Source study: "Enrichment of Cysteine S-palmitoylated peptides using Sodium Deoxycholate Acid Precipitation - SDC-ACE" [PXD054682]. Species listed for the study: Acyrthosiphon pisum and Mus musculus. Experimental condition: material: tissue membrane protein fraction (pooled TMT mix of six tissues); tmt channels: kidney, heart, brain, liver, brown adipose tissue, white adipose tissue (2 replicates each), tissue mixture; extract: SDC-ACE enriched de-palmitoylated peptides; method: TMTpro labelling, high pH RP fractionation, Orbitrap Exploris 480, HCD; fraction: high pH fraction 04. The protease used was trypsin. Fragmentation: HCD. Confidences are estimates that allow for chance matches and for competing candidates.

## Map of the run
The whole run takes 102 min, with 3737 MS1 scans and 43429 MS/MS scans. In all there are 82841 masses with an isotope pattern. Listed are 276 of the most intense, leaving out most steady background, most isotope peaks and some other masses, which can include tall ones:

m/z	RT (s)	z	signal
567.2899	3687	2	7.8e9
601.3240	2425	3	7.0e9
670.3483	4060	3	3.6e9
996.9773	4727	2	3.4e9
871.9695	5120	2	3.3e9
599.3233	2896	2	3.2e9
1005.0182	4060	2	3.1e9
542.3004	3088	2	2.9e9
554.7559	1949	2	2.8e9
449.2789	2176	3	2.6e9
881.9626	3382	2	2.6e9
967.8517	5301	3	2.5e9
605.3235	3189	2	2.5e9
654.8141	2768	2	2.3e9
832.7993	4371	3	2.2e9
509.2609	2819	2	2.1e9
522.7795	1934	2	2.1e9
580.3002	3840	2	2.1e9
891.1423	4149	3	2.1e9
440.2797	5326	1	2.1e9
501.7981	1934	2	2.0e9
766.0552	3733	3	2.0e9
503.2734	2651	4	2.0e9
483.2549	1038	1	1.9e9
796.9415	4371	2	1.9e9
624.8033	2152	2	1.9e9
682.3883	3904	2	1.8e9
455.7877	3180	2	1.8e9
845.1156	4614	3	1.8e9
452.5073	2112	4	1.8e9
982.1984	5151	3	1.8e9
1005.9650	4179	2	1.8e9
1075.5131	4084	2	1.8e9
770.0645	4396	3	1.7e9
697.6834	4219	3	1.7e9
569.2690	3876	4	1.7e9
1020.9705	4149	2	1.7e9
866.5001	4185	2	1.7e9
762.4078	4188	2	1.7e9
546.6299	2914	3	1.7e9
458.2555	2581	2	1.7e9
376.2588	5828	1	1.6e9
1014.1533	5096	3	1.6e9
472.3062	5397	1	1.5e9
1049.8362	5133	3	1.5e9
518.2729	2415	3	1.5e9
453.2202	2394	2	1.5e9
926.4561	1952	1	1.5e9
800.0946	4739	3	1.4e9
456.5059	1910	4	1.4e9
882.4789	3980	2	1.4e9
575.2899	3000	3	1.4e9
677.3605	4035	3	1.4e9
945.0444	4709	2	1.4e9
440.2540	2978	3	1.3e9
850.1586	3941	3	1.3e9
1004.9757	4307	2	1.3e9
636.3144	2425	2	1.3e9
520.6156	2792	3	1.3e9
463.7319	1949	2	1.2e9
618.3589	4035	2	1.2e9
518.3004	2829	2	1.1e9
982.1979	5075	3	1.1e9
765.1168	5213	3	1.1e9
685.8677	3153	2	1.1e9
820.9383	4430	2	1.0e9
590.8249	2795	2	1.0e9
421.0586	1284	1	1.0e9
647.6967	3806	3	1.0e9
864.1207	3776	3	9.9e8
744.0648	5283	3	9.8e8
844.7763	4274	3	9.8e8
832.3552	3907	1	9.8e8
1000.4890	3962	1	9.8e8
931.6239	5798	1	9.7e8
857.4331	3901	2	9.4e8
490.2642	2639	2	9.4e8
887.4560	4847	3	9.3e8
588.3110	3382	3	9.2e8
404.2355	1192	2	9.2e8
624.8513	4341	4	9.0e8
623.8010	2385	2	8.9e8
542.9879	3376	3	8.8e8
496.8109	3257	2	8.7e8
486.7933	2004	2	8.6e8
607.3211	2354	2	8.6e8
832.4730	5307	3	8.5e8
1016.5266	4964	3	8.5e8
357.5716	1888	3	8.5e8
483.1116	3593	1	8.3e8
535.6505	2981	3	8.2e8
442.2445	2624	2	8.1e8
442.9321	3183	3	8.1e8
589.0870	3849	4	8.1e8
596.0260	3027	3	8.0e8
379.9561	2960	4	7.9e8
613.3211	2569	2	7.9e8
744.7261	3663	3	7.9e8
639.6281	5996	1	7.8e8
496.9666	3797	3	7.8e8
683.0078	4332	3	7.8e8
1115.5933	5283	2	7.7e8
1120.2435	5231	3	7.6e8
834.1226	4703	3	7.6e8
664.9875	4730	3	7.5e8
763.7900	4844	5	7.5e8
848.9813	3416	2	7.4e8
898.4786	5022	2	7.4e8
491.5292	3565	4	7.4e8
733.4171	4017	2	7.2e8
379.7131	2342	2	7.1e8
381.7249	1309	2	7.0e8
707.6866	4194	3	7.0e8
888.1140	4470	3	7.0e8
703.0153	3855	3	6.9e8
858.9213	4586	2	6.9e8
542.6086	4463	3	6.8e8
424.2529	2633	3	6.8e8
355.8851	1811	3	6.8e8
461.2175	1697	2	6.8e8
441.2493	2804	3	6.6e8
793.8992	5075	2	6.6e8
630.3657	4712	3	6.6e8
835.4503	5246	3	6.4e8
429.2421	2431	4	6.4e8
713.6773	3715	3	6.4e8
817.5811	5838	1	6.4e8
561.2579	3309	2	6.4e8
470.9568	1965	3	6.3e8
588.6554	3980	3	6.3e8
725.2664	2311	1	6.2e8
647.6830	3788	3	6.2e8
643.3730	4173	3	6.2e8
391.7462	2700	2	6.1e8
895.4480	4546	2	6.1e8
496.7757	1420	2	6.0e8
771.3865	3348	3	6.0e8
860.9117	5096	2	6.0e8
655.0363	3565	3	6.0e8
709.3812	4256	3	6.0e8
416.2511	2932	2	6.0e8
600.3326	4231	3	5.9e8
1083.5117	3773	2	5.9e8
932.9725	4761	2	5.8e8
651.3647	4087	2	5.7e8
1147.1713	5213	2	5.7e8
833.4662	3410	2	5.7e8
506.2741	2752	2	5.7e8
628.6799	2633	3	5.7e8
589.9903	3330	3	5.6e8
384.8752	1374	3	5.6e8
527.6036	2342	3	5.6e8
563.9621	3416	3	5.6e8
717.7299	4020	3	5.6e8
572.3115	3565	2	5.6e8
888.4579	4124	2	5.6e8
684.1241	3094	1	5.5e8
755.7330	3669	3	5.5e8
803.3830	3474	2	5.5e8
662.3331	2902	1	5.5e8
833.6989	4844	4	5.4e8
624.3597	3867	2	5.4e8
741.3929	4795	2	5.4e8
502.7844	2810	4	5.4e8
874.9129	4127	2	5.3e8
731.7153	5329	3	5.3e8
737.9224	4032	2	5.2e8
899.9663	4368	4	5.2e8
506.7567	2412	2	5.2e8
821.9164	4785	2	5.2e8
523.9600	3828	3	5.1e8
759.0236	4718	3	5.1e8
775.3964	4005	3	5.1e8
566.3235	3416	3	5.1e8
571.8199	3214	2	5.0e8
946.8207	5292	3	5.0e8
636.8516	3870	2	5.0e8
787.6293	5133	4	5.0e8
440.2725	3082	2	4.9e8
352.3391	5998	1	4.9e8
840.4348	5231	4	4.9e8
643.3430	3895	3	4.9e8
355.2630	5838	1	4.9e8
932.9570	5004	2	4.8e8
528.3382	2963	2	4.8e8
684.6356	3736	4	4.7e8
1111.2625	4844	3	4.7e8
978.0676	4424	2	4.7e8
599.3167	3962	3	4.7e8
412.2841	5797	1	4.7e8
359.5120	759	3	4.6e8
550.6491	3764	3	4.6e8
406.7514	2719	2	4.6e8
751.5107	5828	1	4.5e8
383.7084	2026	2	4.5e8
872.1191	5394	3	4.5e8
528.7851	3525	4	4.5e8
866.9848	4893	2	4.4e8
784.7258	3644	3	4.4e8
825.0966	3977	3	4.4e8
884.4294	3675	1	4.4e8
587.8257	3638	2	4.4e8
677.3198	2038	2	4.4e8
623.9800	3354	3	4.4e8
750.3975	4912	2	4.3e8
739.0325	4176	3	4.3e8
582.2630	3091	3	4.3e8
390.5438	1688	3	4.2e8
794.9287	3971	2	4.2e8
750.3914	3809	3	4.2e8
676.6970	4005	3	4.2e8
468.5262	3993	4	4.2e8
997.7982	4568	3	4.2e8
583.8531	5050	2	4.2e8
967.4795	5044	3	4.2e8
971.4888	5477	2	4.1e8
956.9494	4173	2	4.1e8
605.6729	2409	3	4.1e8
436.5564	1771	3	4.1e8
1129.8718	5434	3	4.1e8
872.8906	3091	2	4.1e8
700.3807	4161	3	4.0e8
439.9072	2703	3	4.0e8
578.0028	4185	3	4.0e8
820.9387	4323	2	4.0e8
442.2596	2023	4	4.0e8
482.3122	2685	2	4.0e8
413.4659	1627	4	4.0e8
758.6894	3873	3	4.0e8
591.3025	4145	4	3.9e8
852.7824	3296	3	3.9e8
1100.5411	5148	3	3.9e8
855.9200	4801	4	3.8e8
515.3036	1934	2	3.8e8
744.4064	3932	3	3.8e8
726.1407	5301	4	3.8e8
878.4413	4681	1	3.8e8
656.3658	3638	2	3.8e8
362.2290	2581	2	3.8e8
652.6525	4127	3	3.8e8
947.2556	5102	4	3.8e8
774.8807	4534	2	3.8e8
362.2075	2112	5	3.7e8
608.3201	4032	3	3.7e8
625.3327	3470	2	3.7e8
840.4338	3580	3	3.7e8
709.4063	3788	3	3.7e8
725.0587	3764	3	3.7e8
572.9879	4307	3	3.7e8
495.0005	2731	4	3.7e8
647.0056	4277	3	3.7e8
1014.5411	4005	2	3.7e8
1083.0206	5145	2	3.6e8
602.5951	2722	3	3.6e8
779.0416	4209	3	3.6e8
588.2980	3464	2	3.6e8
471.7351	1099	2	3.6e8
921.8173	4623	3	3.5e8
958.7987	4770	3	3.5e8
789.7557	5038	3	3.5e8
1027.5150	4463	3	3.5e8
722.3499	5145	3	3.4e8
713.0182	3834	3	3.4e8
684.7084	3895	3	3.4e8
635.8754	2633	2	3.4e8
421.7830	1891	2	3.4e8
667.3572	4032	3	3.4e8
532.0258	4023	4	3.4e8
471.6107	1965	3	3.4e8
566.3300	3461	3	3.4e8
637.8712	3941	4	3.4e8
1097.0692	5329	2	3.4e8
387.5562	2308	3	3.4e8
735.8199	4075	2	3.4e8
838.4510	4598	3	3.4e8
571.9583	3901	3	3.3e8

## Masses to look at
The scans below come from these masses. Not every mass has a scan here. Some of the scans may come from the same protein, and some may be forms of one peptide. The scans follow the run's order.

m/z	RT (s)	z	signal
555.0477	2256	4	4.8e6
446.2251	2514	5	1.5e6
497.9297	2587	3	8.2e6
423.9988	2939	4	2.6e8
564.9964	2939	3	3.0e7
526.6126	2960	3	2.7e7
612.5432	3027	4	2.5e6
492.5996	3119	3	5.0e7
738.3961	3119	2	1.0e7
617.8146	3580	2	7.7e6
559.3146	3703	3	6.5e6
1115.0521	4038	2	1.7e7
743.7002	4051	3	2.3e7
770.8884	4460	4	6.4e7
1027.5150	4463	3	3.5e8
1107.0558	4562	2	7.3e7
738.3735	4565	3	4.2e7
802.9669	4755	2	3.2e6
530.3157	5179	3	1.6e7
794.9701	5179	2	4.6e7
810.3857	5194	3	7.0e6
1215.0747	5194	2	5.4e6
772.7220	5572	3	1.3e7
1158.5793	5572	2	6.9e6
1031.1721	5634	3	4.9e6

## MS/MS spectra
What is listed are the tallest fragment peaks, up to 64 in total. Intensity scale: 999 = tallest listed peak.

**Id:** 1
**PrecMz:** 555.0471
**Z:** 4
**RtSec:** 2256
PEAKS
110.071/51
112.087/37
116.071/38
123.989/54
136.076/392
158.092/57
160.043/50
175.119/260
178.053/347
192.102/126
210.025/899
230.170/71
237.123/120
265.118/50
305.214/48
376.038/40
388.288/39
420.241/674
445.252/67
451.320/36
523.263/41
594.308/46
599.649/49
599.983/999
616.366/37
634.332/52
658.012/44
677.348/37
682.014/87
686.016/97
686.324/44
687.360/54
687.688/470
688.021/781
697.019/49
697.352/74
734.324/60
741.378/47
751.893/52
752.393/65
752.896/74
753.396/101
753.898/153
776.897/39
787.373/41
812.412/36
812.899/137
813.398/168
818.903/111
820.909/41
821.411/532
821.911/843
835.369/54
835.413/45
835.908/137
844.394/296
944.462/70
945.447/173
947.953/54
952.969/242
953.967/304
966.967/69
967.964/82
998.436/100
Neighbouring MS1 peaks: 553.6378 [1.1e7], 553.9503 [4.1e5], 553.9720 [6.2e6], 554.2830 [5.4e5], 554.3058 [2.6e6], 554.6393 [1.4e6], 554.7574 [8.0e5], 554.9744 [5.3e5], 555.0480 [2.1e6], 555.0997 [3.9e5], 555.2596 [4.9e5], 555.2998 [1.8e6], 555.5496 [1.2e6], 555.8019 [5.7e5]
Fragment assignments: 112.087 [imm(R-NH3)], 136.076 [imm(Y)], 158.092 [y1-NH3], 175.119 [y1], 305.214 [intact tag], 420.241 [b1], 445.252 [y4], 599.983 [y12+++], 634.332 [b10+++], 658.012 [b11+++], 734.324 [y6], 835.369 [y7], 998.436 [y8]
Possible peptides:
1. (tmtpro)-DPNK(tmtpro)RYTC(cam)EQAAR (fairly high)

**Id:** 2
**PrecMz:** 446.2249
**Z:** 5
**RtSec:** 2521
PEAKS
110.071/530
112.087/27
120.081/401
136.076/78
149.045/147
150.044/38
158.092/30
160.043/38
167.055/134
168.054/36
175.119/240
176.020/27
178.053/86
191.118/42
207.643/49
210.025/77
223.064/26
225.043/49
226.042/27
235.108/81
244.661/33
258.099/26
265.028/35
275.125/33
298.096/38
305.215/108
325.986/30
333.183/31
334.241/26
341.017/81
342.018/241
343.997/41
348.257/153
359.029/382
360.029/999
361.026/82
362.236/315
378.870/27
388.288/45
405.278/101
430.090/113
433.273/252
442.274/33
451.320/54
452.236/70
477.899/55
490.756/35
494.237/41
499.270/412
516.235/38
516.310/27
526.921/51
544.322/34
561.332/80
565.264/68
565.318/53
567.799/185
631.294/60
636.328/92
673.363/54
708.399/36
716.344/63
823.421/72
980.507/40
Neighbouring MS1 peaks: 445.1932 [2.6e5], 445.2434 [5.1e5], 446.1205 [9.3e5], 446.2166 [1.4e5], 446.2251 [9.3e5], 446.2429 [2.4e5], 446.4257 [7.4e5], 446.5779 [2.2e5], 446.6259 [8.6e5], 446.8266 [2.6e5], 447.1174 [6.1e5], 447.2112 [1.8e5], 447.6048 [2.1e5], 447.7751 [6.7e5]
Fragment assignments: 110.071 [imm(H)], 112.087 [imm(R-NH3)], 120.081 [imm(F)], 158.092 [y1-NH3], 175.119 [y1], 275.125 [internal HH], 298.096 [internal C(cam)H], 305.215 [intact tag], 333.183 [y8+++], 334.241 [a1], 362.236 [b1], 378.870 [y9+++], 405.278 [a2], 433.273 [b2], 477.899 [y11+++], 490.756 [y8-NH3++], 494.237 [y4], 499.270 [y8++], 516.310 [b3-H2O], 526.921 [y12+++], 565.264 [y13+++], 567.799 [y9++], 631.294 [y5], 636.328 [y10++], 708.399 [internal PLRHGF], 716.344 [y11++], 980.507 [y8-NH3]
Possible peptides:
1. (tmtpro)-GATDFC(cam)HHPLRHGFDR (high)

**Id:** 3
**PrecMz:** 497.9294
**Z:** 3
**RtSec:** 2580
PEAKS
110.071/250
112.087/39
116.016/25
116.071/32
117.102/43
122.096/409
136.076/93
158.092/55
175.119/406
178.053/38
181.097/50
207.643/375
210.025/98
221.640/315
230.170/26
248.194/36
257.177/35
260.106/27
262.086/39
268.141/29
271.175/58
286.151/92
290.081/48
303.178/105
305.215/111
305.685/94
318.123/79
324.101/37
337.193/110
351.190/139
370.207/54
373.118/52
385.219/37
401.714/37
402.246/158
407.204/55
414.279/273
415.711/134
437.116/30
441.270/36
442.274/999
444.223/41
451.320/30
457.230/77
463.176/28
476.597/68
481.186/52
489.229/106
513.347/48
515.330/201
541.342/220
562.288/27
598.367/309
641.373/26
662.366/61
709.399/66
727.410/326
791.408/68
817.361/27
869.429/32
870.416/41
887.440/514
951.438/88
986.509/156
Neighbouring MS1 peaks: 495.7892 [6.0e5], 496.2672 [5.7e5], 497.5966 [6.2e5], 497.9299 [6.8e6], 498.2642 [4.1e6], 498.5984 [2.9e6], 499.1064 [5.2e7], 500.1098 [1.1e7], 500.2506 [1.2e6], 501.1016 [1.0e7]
Fragment assignments: 110.071 [imm(H)], 112.087 [imm(R-NH3)], 158.092 [y1-NH3], 175.119 [y1], 221.640 [b1++], 260.106 [internal VC(cam)], 262.086 [internal C(cam)E-CO], 271.175 [b2++], 286.151 [y2-NH3], 290.081 [internal C(cam)E], 303.178 [y2], 305.215 [intact tag], 351.190 [b3++], 385.219 [y3-NH3], 402.246 [y3], 414.279 [a1], 415.711 [b4++], 437.116 [internal C(cam)EM(ox)], 442.274 [b1], 476.597 [prec-CH4SO+++], 489.229 [b5++], 513.347 [a2], 515.330 [y4], 541.342 [b2], 598.367 [y5-CH4SO], 662.366 [y5], 727.410 [y6-CH4SO], 791.408 [y6], 887.440 [y7-CH4SO], 951.438 [y7], 986.509 [y8-CH4SO]
Possible peptides:
1. (tmtpro)-HVC(cam)EM(ox)LVQR (high)

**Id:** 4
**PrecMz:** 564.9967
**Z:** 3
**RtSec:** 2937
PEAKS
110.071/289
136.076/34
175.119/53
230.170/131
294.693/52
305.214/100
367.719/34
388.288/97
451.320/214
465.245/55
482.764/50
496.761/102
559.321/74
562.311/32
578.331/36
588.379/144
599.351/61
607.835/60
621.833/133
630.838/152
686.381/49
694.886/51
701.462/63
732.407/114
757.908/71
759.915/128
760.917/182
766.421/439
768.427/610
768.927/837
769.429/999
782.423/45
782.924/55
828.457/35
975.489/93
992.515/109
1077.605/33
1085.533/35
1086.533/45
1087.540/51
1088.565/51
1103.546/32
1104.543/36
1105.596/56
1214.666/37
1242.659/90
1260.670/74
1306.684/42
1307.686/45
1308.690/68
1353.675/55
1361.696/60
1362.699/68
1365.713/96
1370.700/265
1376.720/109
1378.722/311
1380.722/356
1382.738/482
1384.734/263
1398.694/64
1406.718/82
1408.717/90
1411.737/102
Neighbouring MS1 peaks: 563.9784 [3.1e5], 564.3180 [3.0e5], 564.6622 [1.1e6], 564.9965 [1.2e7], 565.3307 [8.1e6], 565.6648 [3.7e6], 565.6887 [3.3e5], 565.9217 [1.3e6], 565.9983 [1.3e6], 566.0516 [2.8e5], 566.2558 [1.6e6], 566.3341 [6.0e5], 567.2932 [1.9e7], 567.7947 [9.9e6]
Fragment assignments: 110.071 [imm(H)], 294.693 [y2++], 305.214 [intact tag], 367.719 [b3++], 451.320 [y1], 465.245 [b1], 496.761 [b5++], 559.321 [prec-NH3+++], 578.331 [b2], 588.379 [y2], 621.833 [b7++], 701.462 [y3], 975.489 [b5-NH3], 992.515 [b5], 1077.605 [a6], 1088.565 [b6-NH3], 1105.596 [b6], 1214.666 [a7], 1242.659 [b7]
Possible peptides:
1. (tmtpro)-C(cam)LREEIHK(tmtpro) (high)

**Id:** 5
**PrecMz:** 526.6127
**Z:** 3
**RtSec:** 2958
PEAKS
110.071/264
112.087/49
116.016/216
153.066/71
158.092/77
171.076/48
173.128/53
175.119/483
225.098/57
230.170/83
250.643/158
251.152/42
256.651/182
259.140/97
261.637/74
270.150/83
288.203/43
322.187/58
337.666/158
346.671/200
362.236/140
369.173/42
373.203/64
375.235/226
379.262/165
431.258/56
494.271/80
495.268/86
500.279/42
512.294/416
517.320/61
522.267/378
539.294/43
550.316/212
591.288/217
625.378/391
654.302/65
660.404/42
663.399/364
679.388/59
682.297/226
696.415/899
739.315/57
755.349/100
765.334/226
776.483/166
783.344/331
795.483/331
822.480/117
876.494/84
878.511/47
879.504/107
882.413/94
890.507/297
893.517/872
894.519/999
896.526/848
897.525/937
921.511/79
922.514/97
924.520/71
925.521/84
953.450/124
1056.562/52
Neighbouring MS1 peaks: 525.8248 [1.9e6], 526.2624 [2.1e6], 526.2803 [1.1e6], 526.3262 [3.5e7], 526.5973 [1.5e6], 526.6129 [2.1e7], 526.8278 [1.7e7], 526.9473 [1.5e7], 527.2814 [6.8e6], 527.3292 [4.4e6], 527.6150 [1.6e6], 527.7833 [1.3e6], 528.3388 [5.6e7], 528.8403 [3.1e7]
Fragment assignments: 110.071 [imm(H)], 112.087 [imm(R-NH3)], 158.092 [y1-NH3], 175.119 [y1], 225.098 [internal HS], 251.152 [internal LH], 256.651 [y4++], 288.203 [y2], 322.187 [internal ALH], 362.236 [b1], 375.235 [y3], 494.271 [a2], 495.268 [y4-NH3], 512.294 [y4], 522.267 [b2], 625.378 [y5], 654.302 [a3], 679.388 [y6-NH3], 682.297 [b3], 696.415 [y6], 755.349 [a4], 765.334 [b4-H2O], 783.344 [b4], 795.483 [y7], 879.504 [y8-NH3], 882.413 [b5], 896.526 [y8], 897.525 [y8 M+1], 953.450 [b6], 1056.562 [y9]
Possible peptides:
1. (tmtpro)-GC(cam)C(cam)TVALHSIR (high)

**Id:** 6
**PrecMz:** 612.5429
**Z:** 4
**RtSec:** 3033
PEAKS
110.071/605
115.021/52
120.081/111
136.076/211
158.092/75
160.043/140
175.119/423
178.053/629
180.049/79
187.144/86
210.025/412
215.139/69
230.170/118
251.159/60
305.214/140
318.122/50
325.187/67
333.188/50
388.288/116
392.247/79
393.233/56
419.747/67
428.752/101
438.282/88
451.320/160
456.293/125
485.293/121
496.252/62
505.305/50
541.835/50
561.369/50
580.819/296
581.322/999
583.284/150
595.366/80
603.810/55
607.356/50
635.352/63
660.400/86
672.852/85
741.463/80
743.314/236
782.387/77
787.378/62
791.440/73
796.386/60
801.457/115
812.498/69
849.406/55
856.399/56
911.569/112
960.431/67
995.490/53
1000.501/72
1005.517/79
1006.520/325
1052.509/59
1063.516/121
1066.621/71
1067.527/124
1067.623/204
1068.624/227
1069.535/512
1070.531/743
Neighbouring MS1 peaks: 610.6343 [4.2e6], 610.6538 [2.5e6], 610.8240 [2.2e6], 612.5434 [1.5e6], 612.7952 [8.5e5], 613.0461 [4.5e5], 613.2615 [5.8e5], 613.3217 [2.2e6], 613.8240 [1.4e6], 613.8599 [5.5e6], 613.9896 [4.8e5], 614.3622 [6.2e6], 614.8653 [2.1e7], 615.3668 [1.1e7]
Fragment assignments: 110.071 [imm(H)], 120.081 [imm(F)], 136.076 [imm(Y)], 158.092 [y1-NH3], 175.119 [y1], 305.214 [intact tag], 333.188 [y3], 392.247 [b1], 496.252 [y4], 583.284 [y5], 672.852 [b9++], 743.314 [y6], 787.378 [b11-H2O++], 796.386 [b11++], 856.399 [y7]
Possible peptides:
1. (tmtpro)-SHTGERPFQC(cam)SLC(cam)SYASR (fairly high)

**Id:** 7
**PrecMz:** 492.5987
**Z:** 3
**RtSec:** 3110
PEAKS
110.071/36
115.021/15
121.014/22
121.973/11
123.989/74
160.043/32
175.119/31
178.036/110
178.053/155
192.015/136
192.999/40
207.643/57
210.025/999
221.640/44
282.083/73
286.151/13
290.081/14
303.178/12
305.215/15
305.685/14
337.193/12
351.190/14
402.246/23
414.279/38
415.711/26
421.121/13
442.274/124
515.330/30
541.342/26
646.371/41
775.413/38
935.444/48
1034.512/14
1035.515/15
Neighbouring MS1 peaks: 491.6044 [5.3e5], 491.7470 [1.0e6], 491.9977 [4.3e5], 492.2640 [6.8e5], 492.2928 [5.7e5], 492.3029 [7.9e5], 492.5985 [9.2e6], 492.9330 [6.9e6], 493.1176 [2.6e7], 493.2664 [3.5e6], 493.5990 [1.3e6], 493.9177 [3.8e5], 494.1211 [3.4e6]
Compared with scan 3, this peptide measures about 15.99 Da lighter. The peaks in common include scan 3's b1++, b2, b3++, b4++, y1, y2, y3 and y4. Shifted by that mass: scan 3's y5 to 646.371, y6 to 775.413, y7 to 935.444.
Fragment assignments: 110.071 [imm(H)], 175.119 [y1], 221.640 [b1++], 286.151 [y2-NH3], 303.178 [y2], 305.215 [intact tag], 351.190 [b3++], 402.246 [y3], 414.279 [a1], 415.711 [b4++], 421.121 [internal C(cam)EM], 442.274 [b1], 515.330 [y4], 541.342 [b2], 646.371 [y5], 775.413 [y6], 935.444 [y7], 1034.512 [y8], 1035.515 [y8 M+1]
Possible peptides:
1. (tmtpro)-HVC(cam)EMLVQR (high)

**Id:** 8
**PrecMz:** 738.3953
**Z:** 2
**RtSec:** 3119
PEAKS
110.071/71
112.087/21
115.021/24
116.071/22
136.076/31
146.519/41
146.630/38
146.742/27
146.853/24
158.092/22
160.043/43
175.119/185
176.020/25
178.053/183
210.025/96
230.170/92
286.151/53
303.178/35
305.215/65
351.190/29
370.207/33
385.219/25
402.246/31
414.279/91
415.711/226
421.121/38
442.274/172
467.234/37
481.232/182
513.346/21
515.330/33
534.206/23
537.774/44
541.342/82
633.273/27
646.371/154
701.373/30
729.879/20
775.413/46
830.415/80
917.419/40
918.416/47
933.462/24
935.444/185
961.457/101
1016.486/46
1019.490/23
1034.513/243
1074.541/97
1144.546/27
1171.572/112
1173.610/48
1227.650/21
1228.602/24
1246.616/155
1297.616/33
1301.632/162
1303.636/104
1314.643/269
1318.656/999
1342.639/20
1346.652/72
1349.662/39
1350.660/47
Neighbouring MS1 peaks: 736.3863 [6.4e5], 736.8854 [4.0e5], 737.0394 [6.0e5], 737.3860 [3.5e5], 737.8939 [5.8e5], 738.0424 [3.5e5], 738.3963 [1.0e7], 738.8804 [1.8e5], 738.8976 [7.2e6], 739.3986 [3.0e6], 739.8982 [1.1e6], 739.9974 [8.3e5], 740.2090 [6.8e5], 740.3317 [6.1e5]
Same neutral mass as scan 7, in a different charge state and at about the same time. The peaks in common include scan 7's y1, y2, y3, y4, y5, y6, y7 and y8.
Fragment assignments: 110.071 [imm(H)], 112.087 [imm(R-NH3)], 158.092 [y1-NH3], 175.119 [y1], 286.151 [y2-NH3], 303.178 [y2], 305.215 [intact tag], 385.219 [y3-NH3], 402.246 [y3], 414.279 [a1], 415.711 [b4++], 421.121 [internal C(cam)EM], 442.274 [b1], 481.232 [b5++], 513.346 [a2], 515.330 [y4], 534.206 [internal C(cam)EML], 537.774 [b6++], 541.342 [b2], 646.371 [y5], 701.373 [b3], 729.879 [prec-NH3++], 775.413 [y6], 830.415 [b4], 918.416 [y7-NH3], 933.462 [a5], 935.444 [y7], 961.457 [b5], 1034.513 [y8], 1074.541 [b6], 1173.610 [b7]
Possible peptides:
1. (tmtpro)-HVC(cam)EMLVQR (high)

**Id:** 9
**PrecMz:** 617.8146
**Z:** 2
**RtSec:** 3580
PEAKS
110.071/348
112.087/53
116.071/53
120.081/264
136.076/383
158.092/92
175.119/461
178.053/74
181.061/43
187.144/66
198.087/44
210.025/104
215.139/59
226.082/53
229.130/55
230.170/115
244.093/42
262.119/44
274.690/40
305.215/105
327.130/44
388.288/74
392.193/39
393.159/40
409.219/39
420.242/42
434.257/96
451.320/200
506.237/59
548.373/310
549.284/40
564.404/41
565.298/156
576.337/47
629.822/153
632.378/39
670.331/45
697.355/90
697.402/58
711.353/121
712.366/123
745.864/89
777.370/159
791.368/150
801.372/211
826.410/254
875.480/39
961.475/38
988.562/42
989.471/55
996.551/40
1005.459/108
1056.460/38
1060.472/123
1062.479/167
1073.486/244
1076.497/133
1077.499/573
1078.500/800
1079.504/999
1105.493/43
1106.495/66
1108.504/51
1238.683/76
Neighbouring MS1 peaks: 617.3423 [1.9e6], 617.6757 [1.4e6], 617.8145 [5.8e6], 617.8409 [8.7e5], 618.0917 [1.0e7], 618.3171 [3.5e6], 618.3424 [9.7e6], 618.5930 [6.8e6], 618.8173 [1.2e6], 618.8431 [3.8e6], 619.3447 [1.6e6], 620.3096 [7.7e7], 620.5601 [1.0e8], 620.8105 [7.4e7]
Fragment assignments: 112.087 [imm(R-NH3)], 120.081 [imm(F)], 136.076 [imm(Y)], 158.092 [y1-NH3], 175.119 [y1], 229.130 [y2-NH3], 305.215 [intact tag], 392.193 [y3-NH3], 393.159 [internal MFN], 409.219 [y3], 434.257 [b1], 506.237 [y4-NH3], 565.298 [b2], 670.331 [y5], 712.366 [b3], 801.372 [y6], 826.410 [b4], 961.475 [a5], 989.471 [b5]
Possible peptides:
1. (tmtpro)-EMFNYAR (high)

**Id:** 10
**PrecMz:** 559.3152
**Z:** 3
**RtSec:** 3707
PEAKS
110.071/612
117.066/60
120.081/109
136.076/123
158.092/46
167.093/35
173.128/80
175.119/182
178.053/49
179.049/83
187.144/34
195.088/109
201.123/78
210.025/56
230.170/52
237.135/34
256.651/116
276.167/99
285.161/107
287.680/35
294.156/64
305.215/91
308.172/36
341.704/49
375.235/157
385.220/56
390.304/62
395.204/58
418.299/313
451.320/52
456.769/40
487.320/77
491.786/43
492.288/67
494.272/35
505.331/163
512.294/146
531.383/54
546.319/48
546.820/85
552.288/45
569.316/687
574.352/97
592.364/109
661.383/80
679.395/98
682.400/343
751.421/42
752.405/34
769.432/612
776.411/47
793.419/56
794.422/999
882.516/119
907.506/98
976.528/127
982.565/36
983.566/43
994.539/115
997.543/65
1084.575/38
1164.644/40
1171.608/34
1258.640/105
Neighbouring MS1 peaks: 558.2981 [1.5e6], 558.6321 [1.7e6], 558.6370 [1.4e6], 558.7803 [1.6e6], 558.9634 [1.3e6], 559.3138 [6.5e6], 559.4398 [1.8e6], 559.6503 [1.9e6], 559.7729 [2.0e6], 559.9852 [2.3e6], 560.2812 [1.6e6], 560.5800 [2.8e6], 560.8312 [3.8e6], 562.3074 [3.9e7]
Fragment assignments: 110.071 [imm(H)], 158.092 [y1-NH3], 167.093 [internal GH-CO], 173.128 [internal LS-CO], 175.119 [y1], 195.088 [internal GH], 201.123 [internal LS], 237.135 [internal HV], 256.651 [y4++], 276.167 [y2], 285.161 [y5++], 294.156 [internal GHV], 305.215 [intact tag], 308.172 [internal LGH], 341.704 [y6++], 375.235 [y3], 385.220 [y7++], 390.304 [a1], 395.204 [internal SLGH], 418.299 [b1], 487.320 [b2-H2O], 505.331 [b2], 512.294 [y4], 552.288 [y5-NH3], 569.316 [y5], 574.352 [b3-H2O], 592.364 [b3], 661.383 [b4-H2O], 679.395 [b4], 682.400 [y6], 752.405 [y7-NH3], 769.432 [y7], 776.411 [b5-H2O], 794.422 [b5], 882.516 [y8], 907.506 [b6], 976.528 [b7-H2O], 994.539 [b7], 997.543 [y9], 1084.575 [y10], 1164.644 [b9], 1171.608 [y11], 1258.640 [y12]
Possible peptides:
1. (tmtpro)-ISSSDLSLGHVTR (high)

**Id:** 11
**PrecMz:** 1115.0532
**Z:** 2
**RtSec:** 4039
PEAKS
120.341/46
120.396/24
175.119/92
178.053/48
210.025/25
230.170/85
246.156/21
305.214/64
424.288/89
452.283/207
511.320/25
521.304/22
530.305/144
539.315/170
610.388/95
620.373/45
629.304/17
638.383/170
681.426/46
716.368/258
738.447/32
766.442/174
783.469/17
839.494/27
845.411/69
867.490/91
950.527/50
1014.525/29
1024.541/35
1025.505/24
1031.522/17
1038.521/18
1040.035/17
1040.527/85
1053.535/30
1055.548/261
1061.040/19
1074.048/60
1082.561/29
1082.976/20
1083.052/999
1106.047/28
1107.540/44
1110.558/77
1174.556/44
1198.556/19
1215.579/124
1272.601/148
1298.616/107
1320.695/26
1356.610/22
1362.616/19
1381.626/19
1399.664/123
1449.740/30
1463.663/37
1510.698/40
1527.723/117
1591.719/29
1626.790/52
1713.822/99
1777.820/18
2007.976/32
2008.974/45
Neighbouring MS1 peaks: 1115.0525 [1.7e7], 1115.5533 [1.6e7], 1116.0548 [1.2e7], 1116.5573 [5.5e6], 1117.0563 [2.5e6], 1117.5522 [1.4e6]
Fragment assignments: 175.119 [y1], 246.156 [y2], 305.214 [intact tag], 424.288 [a1], 452.283 [b1], 511.320 [a2], 521.304 [b2-H2O], 530.305 [y5], 539.315 [b2], 610.388 [a3], 620.373 [b3-H2O], 638.383 [b3], 716.368 [y7], 738.447 [a4], 766.442 [b4], 839.494 [a5], 845.411 [y8], 867.490 [b5], 950.527 [b6-CH4SO], 1014.525 [b6], 1038.521 [y10-NH3], 1055.548 [y10], 1083.052 [prec-CH4SO++], 1106.047 [prec-H2O++], 1110.558 [b7-CH4SO], 1174.556 [b7], 1198.556 [y11-NH3], 1215.579 [y11], 1298.616 [y12-CH4SO], 1320.695 [b9-CH4SO], 1362.616 [y12], 1399.664 [y13-CH4SO], 1449.740 [b10-CH4SO], 1463.663 [y13], 1527.723 [y14-CH4SO], 1591.719 [y14], 1626.790 [y15-CH4SO], 1713.822 [y16-CH4SO], 1777.820 [y16]
Possible peptides:
1. (tmtpro)-FSVQTM(ox)C(cam)PIEGEGNIAR (high)

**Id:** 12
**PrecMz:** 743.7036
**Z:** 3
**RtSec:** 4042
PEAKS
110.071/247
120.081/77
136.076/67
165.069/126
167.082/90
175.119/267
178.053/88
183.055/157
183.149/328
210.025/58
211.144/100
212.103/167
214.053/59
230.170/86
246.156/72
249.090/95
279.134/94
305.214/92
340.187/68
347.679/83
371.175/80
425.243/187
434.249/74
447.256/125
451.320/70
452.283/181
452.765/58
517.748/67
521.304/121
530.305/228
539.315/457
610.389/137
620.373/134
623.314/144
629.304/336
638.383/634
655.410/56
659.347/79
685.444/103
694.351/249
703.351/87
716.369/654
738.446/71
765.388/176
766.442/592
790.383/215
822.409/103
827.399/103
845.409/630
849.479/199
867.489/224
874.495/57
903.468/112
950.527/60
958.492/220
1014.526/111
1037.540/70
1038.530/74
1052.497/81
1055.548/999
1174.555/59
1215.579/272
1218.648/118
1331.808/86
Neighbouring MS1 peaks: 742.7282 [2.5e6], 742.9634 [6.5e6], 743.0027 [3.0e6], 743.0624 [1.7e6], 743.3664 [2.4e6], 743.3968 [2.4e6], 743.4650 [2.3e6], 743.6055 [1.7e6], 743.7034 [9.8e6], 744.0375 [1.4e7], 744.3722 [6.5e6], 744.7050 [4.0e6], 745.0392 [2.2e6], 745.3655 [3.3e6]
The same neutral mass as scan 11, at another charge and at about the same time. The peaks in common include that scan's b7, y1, y2, y5, y7, y8, y10 and y11.
Fragment assignments: 120.081 [imm(F)], 175.119 [y1], 183.149 [internal PI-CO], 211.144 [internal PI], 246.156 [y2], 249.090 [internal TM(ox)], 305.214 [intact tag], 340.187 [internal PIE], 371.175 [internal C(cam)PI], 452.283 [b1], 521.304 [b2-H2O], 530.305 [y5], 539.315 [b2], 610.389 [a3], 620.373 [b3-H2O], 638.383 [b3], 659.347 [y6], 716.369 [y7], 738.446 [a4], 766.442 [b4], 827.399 [y8-H2O], 845.409 [y8], 849.479 [b5-H2O], 867.489 [b5], 950.527 [b6-CH4SO], 958.492 [y9], 1014.526 [b6], 1037.540 [y10-H2O], 1038.530 [y10-NH3], 1055.548 [y10], 1174.555 [b7], 1215.579 [y11]
Possible peptides:
1. (tmtpro)-FSVQTM(ox)C(cam)PIEGEGNIAR (high)

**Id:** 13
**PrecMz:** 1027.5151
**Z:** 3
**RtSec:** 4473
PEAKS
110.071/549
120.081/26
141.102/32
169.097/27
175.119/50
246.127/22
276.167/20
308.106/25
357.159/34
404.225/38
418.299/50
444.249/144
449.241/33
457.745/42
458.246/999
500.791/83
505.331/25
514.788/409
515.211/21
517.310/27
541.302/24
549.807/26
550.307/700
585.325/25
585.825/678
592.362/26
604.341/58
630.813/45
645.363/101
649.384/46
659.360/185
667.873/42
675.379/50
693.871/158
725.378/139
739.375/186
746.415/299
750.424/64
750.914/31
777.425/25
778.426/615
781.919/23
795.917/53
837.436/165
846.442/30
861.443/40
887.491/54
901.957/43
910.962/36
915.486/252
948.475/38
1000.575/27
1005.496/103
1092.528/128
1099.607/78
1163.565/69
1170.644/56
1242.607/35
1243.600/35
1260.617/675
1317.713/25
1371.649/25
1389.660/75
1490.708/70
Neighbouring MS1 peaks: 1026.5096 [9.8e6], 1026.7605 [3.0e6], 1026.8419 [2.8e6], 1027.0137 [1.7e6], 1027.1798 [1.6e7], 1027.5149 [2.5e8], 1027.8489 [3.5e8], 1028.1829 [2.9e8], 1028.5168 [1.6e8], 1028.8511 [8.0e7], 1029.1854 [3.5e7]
Fragment assignments: 110.071 [imm(H)], 120.081 [imm(F)], 141.102 [internal PA-CO], 169.097 [internal PA], 175.119 [y1], 276.167 [y2], 308.106 [internal FC(cam)], 404.225 [y3], 418.299 [b1], 449.241 [b6-H2O++], 458.246 [b6++], 505.331 [b2], 514.788 [b7++], 515.211 [internal PASGSD], 517.310 [y4], 541.302 [b8-H2O++], 550.307 [b8++], 585.825 [b9++], 592.362 [b3], 604.341 [y5], 630.813 [y13++], 649.384 [b4], 659.360 [b10++], 675.379 [y6], 739.375 [b11++], 746.415 [y7], 778.426 [b5], 795.917 [b12++], 837.436 [b13-H2O++], 846.442 [b13++], 861.443 [y8], 887.491 [a6], 901.957 [b14-H2O++], 910.962 [b14++], 915.486 [b6], 948.475 [y9], 1005.496 [y10], 1092.528 [y11], 1099.607 [b8], 1163.565 [y12], 1170.644 [b9], 1242.607 [y13-H2O], 1243.600 [y13-NH3], 1260.617 [y13], 1317.713 [b10], 1371.649 [y14-H2O], 1389.660 [y14], 1490.708 [y15]
Possible peptides:
1. (tmtpro)-LSSGEHIAAFC(cam)LTEPASGSDAASIQTR (high)

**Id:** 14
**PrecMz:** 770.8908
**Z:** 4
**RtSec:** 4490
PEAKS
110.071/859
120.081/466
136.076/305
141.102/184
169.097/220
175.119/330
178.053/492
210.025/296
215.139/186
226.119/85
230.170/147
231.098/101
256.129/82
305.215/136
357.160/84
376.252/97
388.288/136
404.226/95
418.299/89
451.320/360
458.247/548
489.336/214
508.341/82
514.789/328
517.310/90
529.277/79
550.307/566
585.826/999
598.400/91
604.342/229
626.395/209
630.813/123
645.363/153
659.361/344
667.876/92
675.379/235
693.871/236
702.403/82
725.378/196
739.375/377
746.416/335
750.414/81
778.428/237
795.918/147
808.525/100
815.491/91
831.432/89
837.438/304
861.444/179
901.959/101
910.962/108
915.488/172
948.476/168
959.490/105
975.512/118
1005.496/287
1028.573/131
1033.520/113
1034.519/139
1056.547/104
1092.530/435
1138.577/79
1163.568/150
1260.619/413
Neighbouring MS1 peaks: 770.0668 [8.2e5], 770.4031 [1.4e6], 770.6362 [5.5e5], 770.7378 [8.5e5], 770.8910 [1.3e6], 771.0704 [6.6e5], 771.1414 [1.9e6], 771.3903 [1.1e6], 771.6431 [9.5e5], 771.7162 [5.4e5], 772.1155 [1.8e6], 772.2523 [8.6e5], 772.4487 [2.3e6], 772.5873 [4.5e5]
The same neutral mass as scan 13, at another charge and at about the same time. Shared peaks include that scan's y7, y8, y9, y10, y11, y12, y13 and y13++.
Fragment assignments: 110.071 [imm(H)], 120.081 [imm(F)], 141.102 [internal PA-CO], 169.097 [internal PA], 175.119 [y1], 215.139 [internal LT], 231.098 [internal TE], 256.129 [internal PAS], 305.215 [intact tag], 404.226 [y3], 418.299 [b1], 458.247 [b6++], 514.789 [b7++], 517.310 [y4], 550.307 [b8++], 585.826 [b9++], 604.342 [y5], 630.813 [y13++], 659.361 [b10++], 675.379 [y6], 739.375 [b11++], 746.416 [y7], 778.428 [b5], 795.918 [b12++], 837.438 [b13-H2O++], 861.444 [y8], 901.959 [b14-H2O++], 910.962 [b14++], 915.488 [b6], 948.476 [y9], 959.490 [b15++], 1005.496 [y10], 1028.573 [b7], 1092.530 [y11], 1163.568 [y12], 1260.619 [y13]
Possible peptides:
1. (tmtpro)-LSSGEHIAAFC(cam)LTEPASGSDAASIQTR (high)

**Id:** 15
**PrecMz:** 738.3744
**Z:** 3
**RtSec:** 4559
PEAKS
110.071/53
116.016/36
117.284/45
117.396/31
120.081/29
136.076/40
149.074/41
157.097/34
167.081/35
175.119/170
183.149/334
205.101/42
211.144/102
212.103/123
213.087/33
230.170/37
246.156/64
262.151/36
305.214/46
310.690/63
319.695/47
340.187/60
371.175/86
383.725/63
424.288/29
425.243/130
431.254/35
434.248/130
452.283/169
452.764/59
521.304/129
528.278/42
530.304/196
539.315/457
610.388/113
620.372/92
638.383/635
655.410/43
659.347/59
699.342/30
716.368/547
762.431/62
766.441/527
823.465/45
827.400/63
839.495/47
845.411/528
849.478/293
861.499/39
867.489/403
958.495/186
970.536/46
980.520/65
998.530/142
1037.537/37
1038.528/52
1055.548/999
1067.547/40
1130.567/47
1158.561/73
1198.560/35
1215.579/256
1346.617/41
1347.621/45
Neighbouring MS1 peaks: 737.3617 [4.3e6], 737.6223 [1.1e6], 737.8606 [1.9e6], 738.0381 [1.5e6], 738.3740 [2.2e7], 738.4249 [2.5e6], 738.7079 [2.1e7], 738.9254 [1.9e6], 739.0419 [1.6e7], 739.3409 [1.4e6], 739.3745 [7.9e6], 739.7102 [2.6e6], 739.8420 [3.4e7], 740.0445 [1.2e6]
Compared with scan 12, the neutral mass is about 15.99 Da lighter. The peaks in common include that scan's y2, y5, y6, y7, y8, y9, y10 and y11. Moved by the same mass: that scan's b6 to 998.530, b7 to 1158.561.
Fragment assignments: 120.081 [imm(F)], 175.119 [y1], 183.149 [internal PI-CO], 211.144 [internal PI], 246.156 [y2], 305.214 [intact tag], 340.187 [internal PIE], 371.175 [internal C(cam)PI], 424.288 [a1], 452.283 [b1], 521.304 [b2-H2O], 528.278 [y10++], 530.304 [y5], 539.315 [b2], 610.388 [a3], 620.372 [b3-H2O], 638.383 [b3], 659.347 [y6], 699.342 [y7-NH3], 716.368 [y7], 766.441 [b4], 827.400 [y8-H2O], 839.495 [a5], 845.411 [y8], 849.478 [b5-H2O], 867.489 [b5], 958.495 [y9], 970.536 [a6], 980.520 [b6-H2O], 998.530 [b6], 1037.537 [y10-H2O], 1038.528 [y10-NH3], 1055.548 [y10], 1130.567 [a7], 1158.561 [b7], 1198.560 [y11-NH3], 1215.579 [y11], 1346.617 [y12], 1347.621 [y12 M+1]
Possible peptides:
1. (tmtpro)-FSVQTMC(cam)PIEGEGNIAR (high)

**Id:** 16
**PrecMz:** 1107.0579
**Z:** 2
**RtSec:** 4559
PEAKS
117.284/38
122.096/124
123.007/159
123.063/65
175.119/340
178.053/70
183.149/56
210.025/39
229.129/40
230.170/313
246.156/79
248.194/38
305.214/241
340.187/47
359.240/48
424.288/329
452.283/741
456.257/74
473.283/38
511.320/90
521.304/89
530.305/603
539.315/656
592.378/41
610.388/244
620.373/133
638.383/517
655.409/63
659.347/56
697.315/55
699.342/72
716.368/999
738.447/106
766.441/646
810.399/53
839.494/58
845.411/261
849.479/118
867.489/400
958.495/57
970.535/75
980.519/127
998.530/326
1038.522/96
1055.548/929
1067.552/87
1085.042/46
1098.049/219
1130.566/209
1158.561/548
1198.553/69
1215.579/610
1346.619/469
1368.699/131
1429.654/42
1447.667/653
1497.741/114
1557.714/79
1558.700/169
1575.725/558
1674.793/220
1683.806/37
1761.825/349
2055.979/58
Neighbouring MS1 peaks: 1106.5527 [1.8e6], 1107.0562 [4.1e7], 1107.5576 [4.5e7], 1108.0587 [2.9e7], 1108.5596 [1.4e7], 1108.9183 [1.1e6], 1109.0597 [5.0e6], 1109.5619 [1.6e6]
The same neutral mass as scan 15, at another charge and at about the same time. Recurring here: that scan's y5, y6, y7, y8, y9, y10, y11 and y12.
Fragment assignments: 175.119 [y1], 229.129 [y2-NH3], 246.156 [y2], 305.214 [intact tag], 340.187 [internal PIE], 359.240 [y3], 424.288 [a1], 452.283 [b1], 456.257 [y4-NH3], 473.283 [y4], 511.320 [a2], 521.304 [b2-H2O], 530.305 [y5], 539.315 [b2], 610.388 [a3], 620.373 [b3-H2O], 638.383 [b3], 659.347 [y6], 699.342 [y7-NH3], 716.368 [y7], 738.447 [a4], 766.441 [b4], 839.494 [a5], 845.411 [y8], 849.479 [b5-H2O], 867.489 [b5], 958.495 [y9], 970.535 [a6], 980.519 [b6-H2O], 998.530 [b6], 1038.522 [y10-NH3], 1055.548 [y10], 1098.049 [prec-H2O++], 1130.566 [a7], 1158.561 [b7], 1198.553 [y11-NH3], 1215.579 [y11], 1346.619 [y12], 1368.699 [b9], 1429.654 [y13-H2O], 1447.667 [y13], 1497.741 [b10], 1557.714 [y14-H2O], 1558.700 [y14-NH3], 1575.725 [y14], 1674.793 [y15], 1683.806 [b12], 1761.825 [y16]
Possible peptides:
1. (tmtpro)-FSVQTMC(cam)PIEGEGNIAR (high)

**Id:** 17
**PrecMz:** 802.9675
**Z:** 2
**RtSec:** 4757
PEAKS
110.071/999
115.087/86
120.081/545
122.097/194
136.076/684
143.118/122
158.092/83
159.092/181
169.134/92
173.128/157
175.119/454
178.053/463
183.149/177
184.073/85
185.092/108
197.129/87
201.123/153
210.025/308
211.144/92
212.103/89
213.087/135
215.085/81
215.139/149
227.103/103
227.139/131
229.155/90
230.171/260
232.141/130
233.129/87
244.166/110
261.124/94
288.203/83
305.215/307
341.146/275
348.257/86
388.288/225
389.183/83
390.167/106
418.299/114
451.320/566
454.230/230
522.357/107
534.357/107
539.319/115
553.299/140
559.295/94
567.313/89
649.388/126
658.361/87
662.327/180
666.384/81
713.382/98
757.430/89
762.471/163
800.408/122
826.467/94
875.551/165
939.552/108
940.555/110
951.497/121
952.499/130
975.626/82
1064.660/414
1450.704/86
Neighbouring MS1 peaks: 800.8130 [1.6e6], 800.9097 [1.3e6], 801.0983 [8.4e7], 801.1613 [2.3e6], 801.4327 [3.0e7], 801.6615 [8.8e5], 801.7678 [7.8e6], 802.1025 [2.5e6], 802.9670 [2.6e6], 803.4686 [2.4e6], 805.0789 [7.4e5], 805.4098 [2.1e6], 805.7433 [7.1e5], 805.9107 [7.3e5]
Fragment assignments: 183.149 [a2], 211.144 [b2], 305.215 [intact tag], 451.320 [y1], 454.230 [b4], 534.357 [y2-CH4SO], 539.319 [a5], 567.313 [b5], 649.388 [y3-CH4SO], 666.384 [b6], 713.382 [y3], 762.471 [y4-CH4SO], 826.467 [y4], 875.551 [y5-CH4SO], 939.552 [y5], 940.555 [y5 M+1]
Possible peptides:
1. IPDQLVILDM(ox)K(tmtpro) (fairly high)

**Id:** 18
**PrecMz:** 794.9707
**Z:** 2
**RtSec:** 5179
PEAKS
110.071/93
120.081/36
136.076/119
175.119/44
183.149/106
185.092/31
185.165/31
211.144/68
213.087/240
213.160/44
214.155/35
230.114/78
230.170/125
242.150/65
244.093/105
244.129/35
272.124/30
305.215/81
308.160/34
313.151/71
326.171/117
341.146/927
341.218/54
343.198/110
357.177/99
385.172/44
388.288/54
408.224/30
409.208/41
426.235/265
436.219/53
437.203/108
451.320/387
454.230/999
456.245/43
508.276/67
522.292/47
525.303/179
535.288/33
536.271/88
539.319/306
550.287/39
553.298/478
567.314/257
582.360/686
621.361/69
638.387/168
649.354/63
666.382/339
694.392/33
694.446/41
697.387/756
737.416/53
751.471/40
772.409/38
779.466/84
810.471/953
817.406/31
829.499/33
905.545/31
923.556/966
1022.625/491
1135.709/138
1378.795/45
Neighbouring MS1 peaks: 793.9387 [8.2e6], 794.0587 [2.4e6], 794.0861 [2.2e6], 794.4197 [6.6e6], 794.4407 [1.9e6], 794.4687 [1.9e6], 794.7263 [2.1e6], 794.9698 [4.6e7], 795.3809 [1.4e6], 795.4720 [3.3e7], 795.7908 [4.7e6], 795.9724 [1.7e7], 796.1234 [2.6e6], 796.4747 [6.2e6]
Relative to scan 17, this peptide measures about 15.99 Da lighter. Shared peaks include that scan's b2, b4, b5, b6 and y1. Moved by the same mass: scan 17's y3 to 697.387, y4 to 810.471, y5 to 923.556.
Fragment assignments: 183.149 [a2], 185.092 [internal PD-CO], 185.165 [internal LV-CO], 211.144 [b2], 213.087 [internal PD], 213.160 [internal LV], 214.155 [internal QL-CO], 242.150 [internal QL], 244.093 [internal DQ], 305.215 [intact tag], 308.160 [b3-H2O], 326.171 [b3], 341.146 [internal PDQ], 341.218 [internal QLV], 357.177 [internal DQL], 426.235 [a4], 436.219 [b4-H2O], 437.203 [b4-NH3], 451.320 [y1], 454.230 [b4], 456.245 [internal DQLV], 539.319 [a5], 550.287 [b5-NH3], 553.298 [internal PDQLV], 567.314 [b5], 582.360 [y2], 638.387 [a6], 649.354 [b6-NH3], 666.382 [b6], 697.387 [y3], 751.471 [a7], 779.466 [b7], 810.471 [y4], 905.545 [y5-H2O], 923.556 [y5], 1022.625 [y6], 1135.709 [y7], 1378.795 [y9]
Possible peptides:
1. IPDQLVILDMK(tmtpro) (high)

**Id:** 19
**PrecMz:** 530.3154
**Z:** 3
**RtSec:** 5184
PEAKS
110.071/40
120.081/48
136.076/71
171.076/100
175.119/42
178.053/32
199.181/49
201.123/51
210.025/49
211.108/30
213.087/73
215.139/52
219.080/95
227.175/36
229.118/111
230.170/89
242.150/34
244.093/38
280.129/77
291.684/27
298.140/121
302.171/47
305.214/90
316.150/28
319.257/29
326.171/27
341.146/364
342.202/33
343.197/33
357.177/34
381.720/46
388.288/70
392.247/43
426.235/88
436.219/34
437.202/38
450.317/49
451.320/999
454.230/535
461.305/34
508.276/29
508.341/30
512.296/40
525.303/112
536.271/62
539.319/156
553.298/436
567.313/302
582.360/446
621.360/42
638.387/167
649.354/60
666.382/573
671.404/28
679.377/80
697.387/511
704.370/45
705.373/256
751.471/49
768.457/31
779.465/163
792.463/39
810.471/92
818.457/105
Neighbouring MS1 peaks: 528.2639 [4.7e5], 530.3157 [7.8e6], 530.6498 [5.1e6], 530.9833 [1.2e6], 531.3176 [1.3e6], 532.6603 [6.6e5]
Same neutral mass as scan 18, in a different charge state and at about the same time. Shared peaks include scan 18's b4, b5, b6, b7, y1, y2, y3 and y4.
Fragment assignments: 199.181 [internal IL-CO], 201.123 [internal LD-CO], 213.087 [internal PD], 227.175 [internal IL], 229.118 [internal LD], 242.150 [internal QL], 244.093 [internal DQ], 291.684 [y2++], 305.214 [intact tag], 326.171 [b3], 341.146 [internal PDQ], 342.202 [internal ILD], 357.177 [internal DQL], 426.235 [a4], 436.219 [b4-H2O], 437.202 [b4-NH3], 451.320 [y1], 454.230 [b4], 539.319 [a5], 553.298 [internal PDQLV], 567.313 [b5], 582.360 [y2], 638.387 [a6], 649.354 [b6-NH3], 666.382 [b6], 679.377 [y3-H2O], 697.387 [y3], 751.471 [a7], 779.465 [b7], 792.463 [y4-H2O], 810.471 [y4]
Possible peptides:
1. IPDQLVILDMK(tmtpro) (high)

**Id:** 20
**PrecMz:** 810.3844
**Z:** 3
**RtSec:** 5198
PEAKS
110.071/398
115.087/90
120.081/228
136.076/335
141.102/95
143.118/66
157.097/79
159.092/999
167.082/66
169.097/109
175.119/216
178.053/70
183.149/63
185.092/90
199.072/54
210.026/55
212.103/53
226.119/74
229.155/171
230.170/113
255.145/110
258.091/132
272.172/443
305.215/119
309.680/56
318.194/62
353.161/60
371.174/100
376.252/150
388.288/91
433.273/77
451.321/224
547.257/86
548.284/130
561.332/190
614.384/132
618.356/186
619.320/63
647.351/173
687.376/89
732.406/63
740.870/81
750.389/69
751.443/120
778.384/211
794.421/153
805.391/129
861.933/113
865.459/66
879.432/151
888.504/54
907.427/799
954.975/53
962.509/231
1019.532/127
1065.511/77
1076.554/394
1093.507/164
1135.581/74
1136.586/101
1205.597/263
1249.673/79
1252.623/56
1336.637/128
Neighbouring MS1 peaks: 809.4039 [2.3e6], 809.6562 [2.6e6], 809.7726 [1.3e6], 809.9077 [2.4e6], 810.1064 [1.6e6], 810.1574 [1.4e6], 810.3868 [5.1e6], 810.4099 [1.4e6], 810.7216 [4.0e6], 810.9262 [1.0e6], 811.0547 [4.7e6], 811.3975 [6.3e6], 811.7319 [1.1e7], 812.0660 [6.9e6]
Fragment assignments: 120.081 [imm(F)], 141.102 [internal PA-CO], 159.092 [imm(W)], 169.097 [internal PA], 175.119 [y1], 212.103 [internal GGP], 226.119 [internal GPA], 255.145 [y2-NH3], 272.172 [y2], 305.215 [intact tag], 376.252 [b1], 433.273 [b2], 548.284 [y4], 561.332 [b3], 618.356 [b4], 647.351 [y5], 750.389 [a5], 778.384 [b5], 794.421 [y6], 865.459 [y7], 879.432 [a6], 907.427 [b6], 962.509 [y8], 1019.532 [y9], 1065.511 [a7], 1076.554 [y10], 1093.507 [b7], 1205.597 [y11], 1336.637 [y12]
Possible peptides:
1. (tmtpro)-AGQGC(cam)EWMEGGPAFVFEPR (high)

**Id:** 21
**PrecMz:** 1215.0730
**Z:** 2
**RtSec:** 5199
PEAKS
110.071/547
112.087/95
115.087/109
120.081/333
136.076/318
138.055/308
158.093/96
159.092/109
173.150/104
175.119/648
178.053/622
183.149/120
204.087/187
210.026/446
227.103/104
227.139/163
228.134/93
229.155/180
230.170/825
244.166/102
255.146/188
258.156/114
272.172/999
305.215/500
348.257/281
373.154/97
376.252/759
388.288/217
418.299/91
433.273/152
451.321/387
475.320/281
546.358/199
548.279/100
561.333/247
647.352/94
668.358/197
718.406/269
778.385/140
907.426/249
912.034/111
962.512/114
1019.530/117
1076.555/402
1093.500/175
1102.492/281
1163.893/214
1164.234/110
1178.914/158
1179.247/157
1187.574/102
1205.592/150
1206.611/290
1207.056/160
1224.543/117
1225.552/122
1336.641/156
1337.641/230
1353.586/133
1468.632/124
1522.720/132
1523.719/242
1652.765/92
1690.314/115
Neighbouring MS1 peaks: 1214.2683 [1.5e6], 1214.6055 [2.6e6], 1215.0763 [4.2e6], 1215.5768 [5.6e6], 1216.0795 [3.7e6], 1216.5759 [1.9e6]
Same neutral mass as scan 20, in a different charge state and at about the same time. The peaks in common include that scan's y2, y4, y5, y8, y9, y10, y11 and y12.
Fragment assignments: 112.087 [imm(R-NH3)], 120.081 [imm(F)], 158.093 [y1-NH3], 159.092 [imm(W)], 175.119 [y1], 255.146 [y2-NH3], 272.172 [y2], 305.215 [intact tag], 348.257 [a1], 376.252 [b1], 433.273 [b2], 548.279 [y4], 561.333 [b3], 647.352 [y5], 778.385 [b5], 907.426 [b6], 962.512 [y8], 1019.530 [y9], 1076.555 [y10], 1093.500 [b7], 1187.574 [y11-H2O], 1205.592 [y11], 1224.543 [b8], 1225.552 [b8 M+1], 1336.641 [y12], 1337.641 [y12 M+1], 1353.586 [b9], 1522.720 [y13], 1523.719 [y13 M+1]
Possible peptides:
1. (tmtpro)-AGQGC(cam)EWMEGGPAFVFEPR (high)

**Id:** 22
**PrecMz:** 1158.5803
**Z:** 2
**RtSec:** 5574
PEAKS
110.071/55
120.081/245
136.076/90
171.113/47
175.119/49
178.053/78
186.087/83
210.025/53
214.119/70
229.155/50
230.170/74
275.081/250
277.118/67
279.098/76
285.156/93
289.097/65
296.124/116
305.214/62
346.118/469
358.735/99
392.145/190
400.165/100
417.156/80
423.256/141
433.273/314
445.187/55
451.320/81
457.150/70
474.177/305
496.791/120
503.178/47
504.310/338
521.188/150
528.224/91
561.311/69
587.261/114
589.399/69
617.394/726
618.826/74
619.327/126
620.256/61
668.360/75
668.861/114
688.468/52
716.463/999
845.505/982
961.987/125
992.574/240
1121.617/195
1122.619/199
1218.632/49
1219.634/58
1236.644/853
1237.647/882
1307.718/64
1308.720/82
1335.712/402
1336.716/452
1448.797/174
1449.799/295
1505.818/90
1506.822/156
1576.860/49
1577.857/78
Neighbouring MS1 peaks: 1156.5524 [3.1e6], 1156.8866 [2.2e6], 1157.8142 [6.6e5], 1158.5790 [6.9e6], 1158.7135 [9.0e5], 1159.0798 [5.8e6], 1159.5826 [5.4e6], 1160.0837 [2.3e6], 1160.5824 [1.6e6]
Fragment assignments: 120.081 [imm(F)], 136.076 [imm(Y)], 171.113 [internal LG], 186.087 [internal NA], 214.119 [internal VN], 275.081 [internal C(cam)N], 277.118 [internal EF], 279.098 [y2-NH3], 285.156 [internal NAV], 289.097 [internal GAC(cam)], 296.124 [y2], 305.214 [intact tag], 346.118 [internal AC(cam)N], 392.145 [internal FED], 417.156 [internal AC(cam)NA], 433.273 [b1], 445.187 [internal C(cam)NAV], 504.310 [b2], 521.188 [internal EFED], 589.399 [a3], 617.394 [b3], 688.468 [a4], 716.463 [b4], 845.505 [b5], 992.574 [b6], 1121.617 [b7], 1122.619 [b7 M+1], 1218.632 [b8-H2O], 1219.634 [b8-H2O M+1], 1236.644 [b8], 1237.647 [b8 M+1], 1307.718 [a9], 1308.720 [a9 M+1], 1335.712 [b9], 1336.716 [b9 M+1], 1448.797 [b10], 1449.799 [b10 M+1], 1505.818 [b11], 1506.822 [b11 M+1], 1576.860 [b12], 1577.857 [b12 M+1]
Possible peptides:
1. (tmtpro)-QALVEFEDVLGAC(cam)NAVNY (high)

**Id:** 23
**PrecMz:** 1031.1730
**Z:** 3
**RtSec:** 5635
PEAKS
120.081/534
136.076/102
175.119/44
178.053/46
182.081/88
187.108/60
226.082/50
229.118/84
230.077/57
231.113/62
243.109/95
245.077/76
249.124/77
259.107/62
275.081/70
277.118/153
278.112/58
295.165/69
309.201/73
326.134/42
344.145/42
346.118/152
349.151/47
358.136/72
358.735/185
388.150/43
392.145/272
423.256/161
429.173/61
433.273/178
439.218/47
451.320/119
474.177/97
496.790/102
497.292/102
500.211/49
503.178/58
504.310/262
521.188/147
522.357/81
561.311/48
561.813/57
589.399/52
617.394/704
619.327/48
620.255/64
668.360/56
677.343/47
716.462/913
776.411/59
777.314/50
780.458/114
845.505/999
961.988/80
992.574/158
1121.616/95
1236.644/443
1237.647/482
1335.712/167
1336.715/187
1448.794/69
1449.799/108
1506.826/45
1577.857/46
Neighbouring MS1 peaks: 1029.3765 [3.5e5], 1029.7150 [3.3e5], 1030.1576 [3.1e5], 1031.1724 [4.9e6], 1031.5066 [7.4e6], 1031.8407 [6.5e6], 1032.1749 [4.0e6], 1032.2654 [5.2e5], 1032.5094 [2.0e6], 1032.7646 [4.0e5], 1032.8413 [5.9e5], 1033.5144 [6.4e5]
Relative to scan 22, the neutral mass is about 775.35 Da heavier. Recurring here: scan 22's b3, b4, b5, b6, b7, b8, b9 and b10.
Fragment assignments: 120.081 [imm(F)], 136.076 [imm(Y)], 182.081 [y1], 229.118 [internal VE], 230.077 [internal DN], 243.109 [internal NQ], 245.077 [internal ED], 249.124 [internal EF-CO], 259.107 [internal EF-H2O], 275.081 [internal C(cam)N], 277.118 [internal EF], 278.112 [internal NY], 295.165 [y2], 326.134 [internal EDV-H2O], 344.145 [internal EDV], 346.118 [internal AC(cam)N], 349.151 [internal NYA], 358.136 [internal DNQ], 392.145 [internal FED], 429.173 [internal ADNQ], 433.273 [b1], 504.310 [b2], 521.188 [internal EFED], 589.399 [a3], 617.394 [b3], 716.462 [b4], 845.505 [b5], 992.574 [b6], 1121.616 [b7], 1236.644 [b8], 1237.647 [b8 M+1], 1335.712 [b9], 1336.715 [b9 M+1], 1448.794 [b10], 1449.799 [b10 M+1]
Possible peptides:
1. (tmtpro)-QALVEFEDVLGAC(cam)NAVNYAADNQIY (high)

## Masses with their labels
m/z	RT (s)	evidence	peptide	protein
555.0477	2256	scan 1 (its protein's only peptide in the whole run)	(tmtpro)-DPNK(tmtpro)RYTC(cam)EQAAR	Camk1d (rests on one peptide)
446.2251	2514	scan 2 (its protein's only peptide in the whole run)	(tmtpro)-GATDFC(cam)HHPLRHGFDR	Sts (rests on one peptide)
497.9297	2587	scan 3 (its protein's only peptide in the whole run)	(tmtpro)-HVC(cam)EM(ox)LVQR	Grb7 (rests on one peptide)
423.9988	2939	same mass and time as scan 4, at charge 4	(tmtpro)-C(cam)LREEIHK(tmtpro)	Tmed10
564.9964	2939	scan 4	(tmtpro)-C(cam)LREEIHK(tmtpro)	Tmed10
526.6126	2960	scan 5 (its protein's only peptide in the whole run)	(tmtpro)-GC(cam)C(cam)TVALHSIR	Snph (or a close relative) (rests on one peptide)
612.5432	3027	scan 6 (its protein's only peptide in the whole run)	(tmtpro)-SHTGERPFQC(cam)SLC(cam)SYASR	Ctcf (rests on one peptide)
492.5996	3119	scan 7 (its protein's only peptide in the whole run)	(tmtpro)-HVC(cam)EMLVQR	Grb7 (rests on one peptide)
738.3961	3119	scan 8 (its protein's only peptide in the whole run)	(tmtpro)-HVC(cam)EMLVQR	Grb7 (rests on one peptide)
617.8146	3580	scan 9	(tmtpro)-EMFNYAR	Psmc6
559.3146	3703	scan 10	(tmtpro)-ISSSDLSLGHVTR	Shpk
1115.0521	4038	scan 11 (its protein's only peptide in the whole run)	(tmtpro)-FSVQTM(ox)C(cam)PIEGEGNIAR	Aimp2 (rests on one peptide)
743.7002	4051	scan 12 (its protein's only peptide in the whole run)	(tmtpro)-FSVQTM(ox)C(cam)PIEGEGNIAR	Aimp2 (rests on one peptide)
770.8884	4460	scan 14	(tmtpro)-LSSGEHIAAFC(cam)LTEPASGSDAASIQTR	Acad9
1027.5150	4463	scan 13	(tmtpro)-LSSGEHIAAFC(cam)LTEPASGSDAASIQTR	Acad9
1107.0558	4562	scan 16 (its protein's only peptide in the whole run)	(tmtpro)-FSVQTMC(cam)PIEGEGNIAR	Aimp2 (rests on one peptide)
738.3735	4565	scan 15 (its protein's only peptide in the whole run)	(tmtpro)-FSVQTMC(cam)PIEGEGNIAR	Aimp2 (rests on one peptide)
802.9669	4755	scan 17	IPDQLVILDM(ox)K(tmtpro)	Tmed10
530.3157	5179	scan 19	IPDQLVILDMK(tmtpro)	Tmed10
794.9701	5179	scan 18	IPDQLVILDMK(tmtpro)	Tmed10
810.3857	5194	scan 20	(tmtpro)-AGQGC(cam)EWMEGGPAFVFEPR	Shpk
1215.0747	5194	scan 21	(tmtpro)-AGQGC(cam)EWMEGGPAFVFEPR	Shpk
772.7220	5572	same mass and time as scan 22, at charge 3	(tmtpro)-QALVEFEDVLGAC(cam)NAVNY	Hnrnpl
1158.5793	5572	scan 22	(tmtpro)-QALVEFEDVLGAC(cam)NAVNY	Hnrnpl
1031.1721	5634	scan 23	(tmtpro)-QALVEFEDVLGAC(cam)NAVNYAADNQIY	Hnrnpl

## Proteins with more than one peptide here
- Scans 4, 17, 18 and 19: 2 peptides of Transmembrane emp24 domain-containing protein 10 (Tmed10, Q9D1D4). These scans cover residues 43-50 and 117-127 of its 219 residues.
- Scans 10, 20 and 21: 2 peptides of Sedoheptulokinase (Shpk, Q9D5J6). These scans cover residues 99-117 and 386-398 of its 476 residues.
- Scans 22 and 23: 2 peptides of Heterogeneous nuclear ribonucleoprotein L (Hnrnpl, Q8R081). These scans cover residues 136-160 of its 586 residues.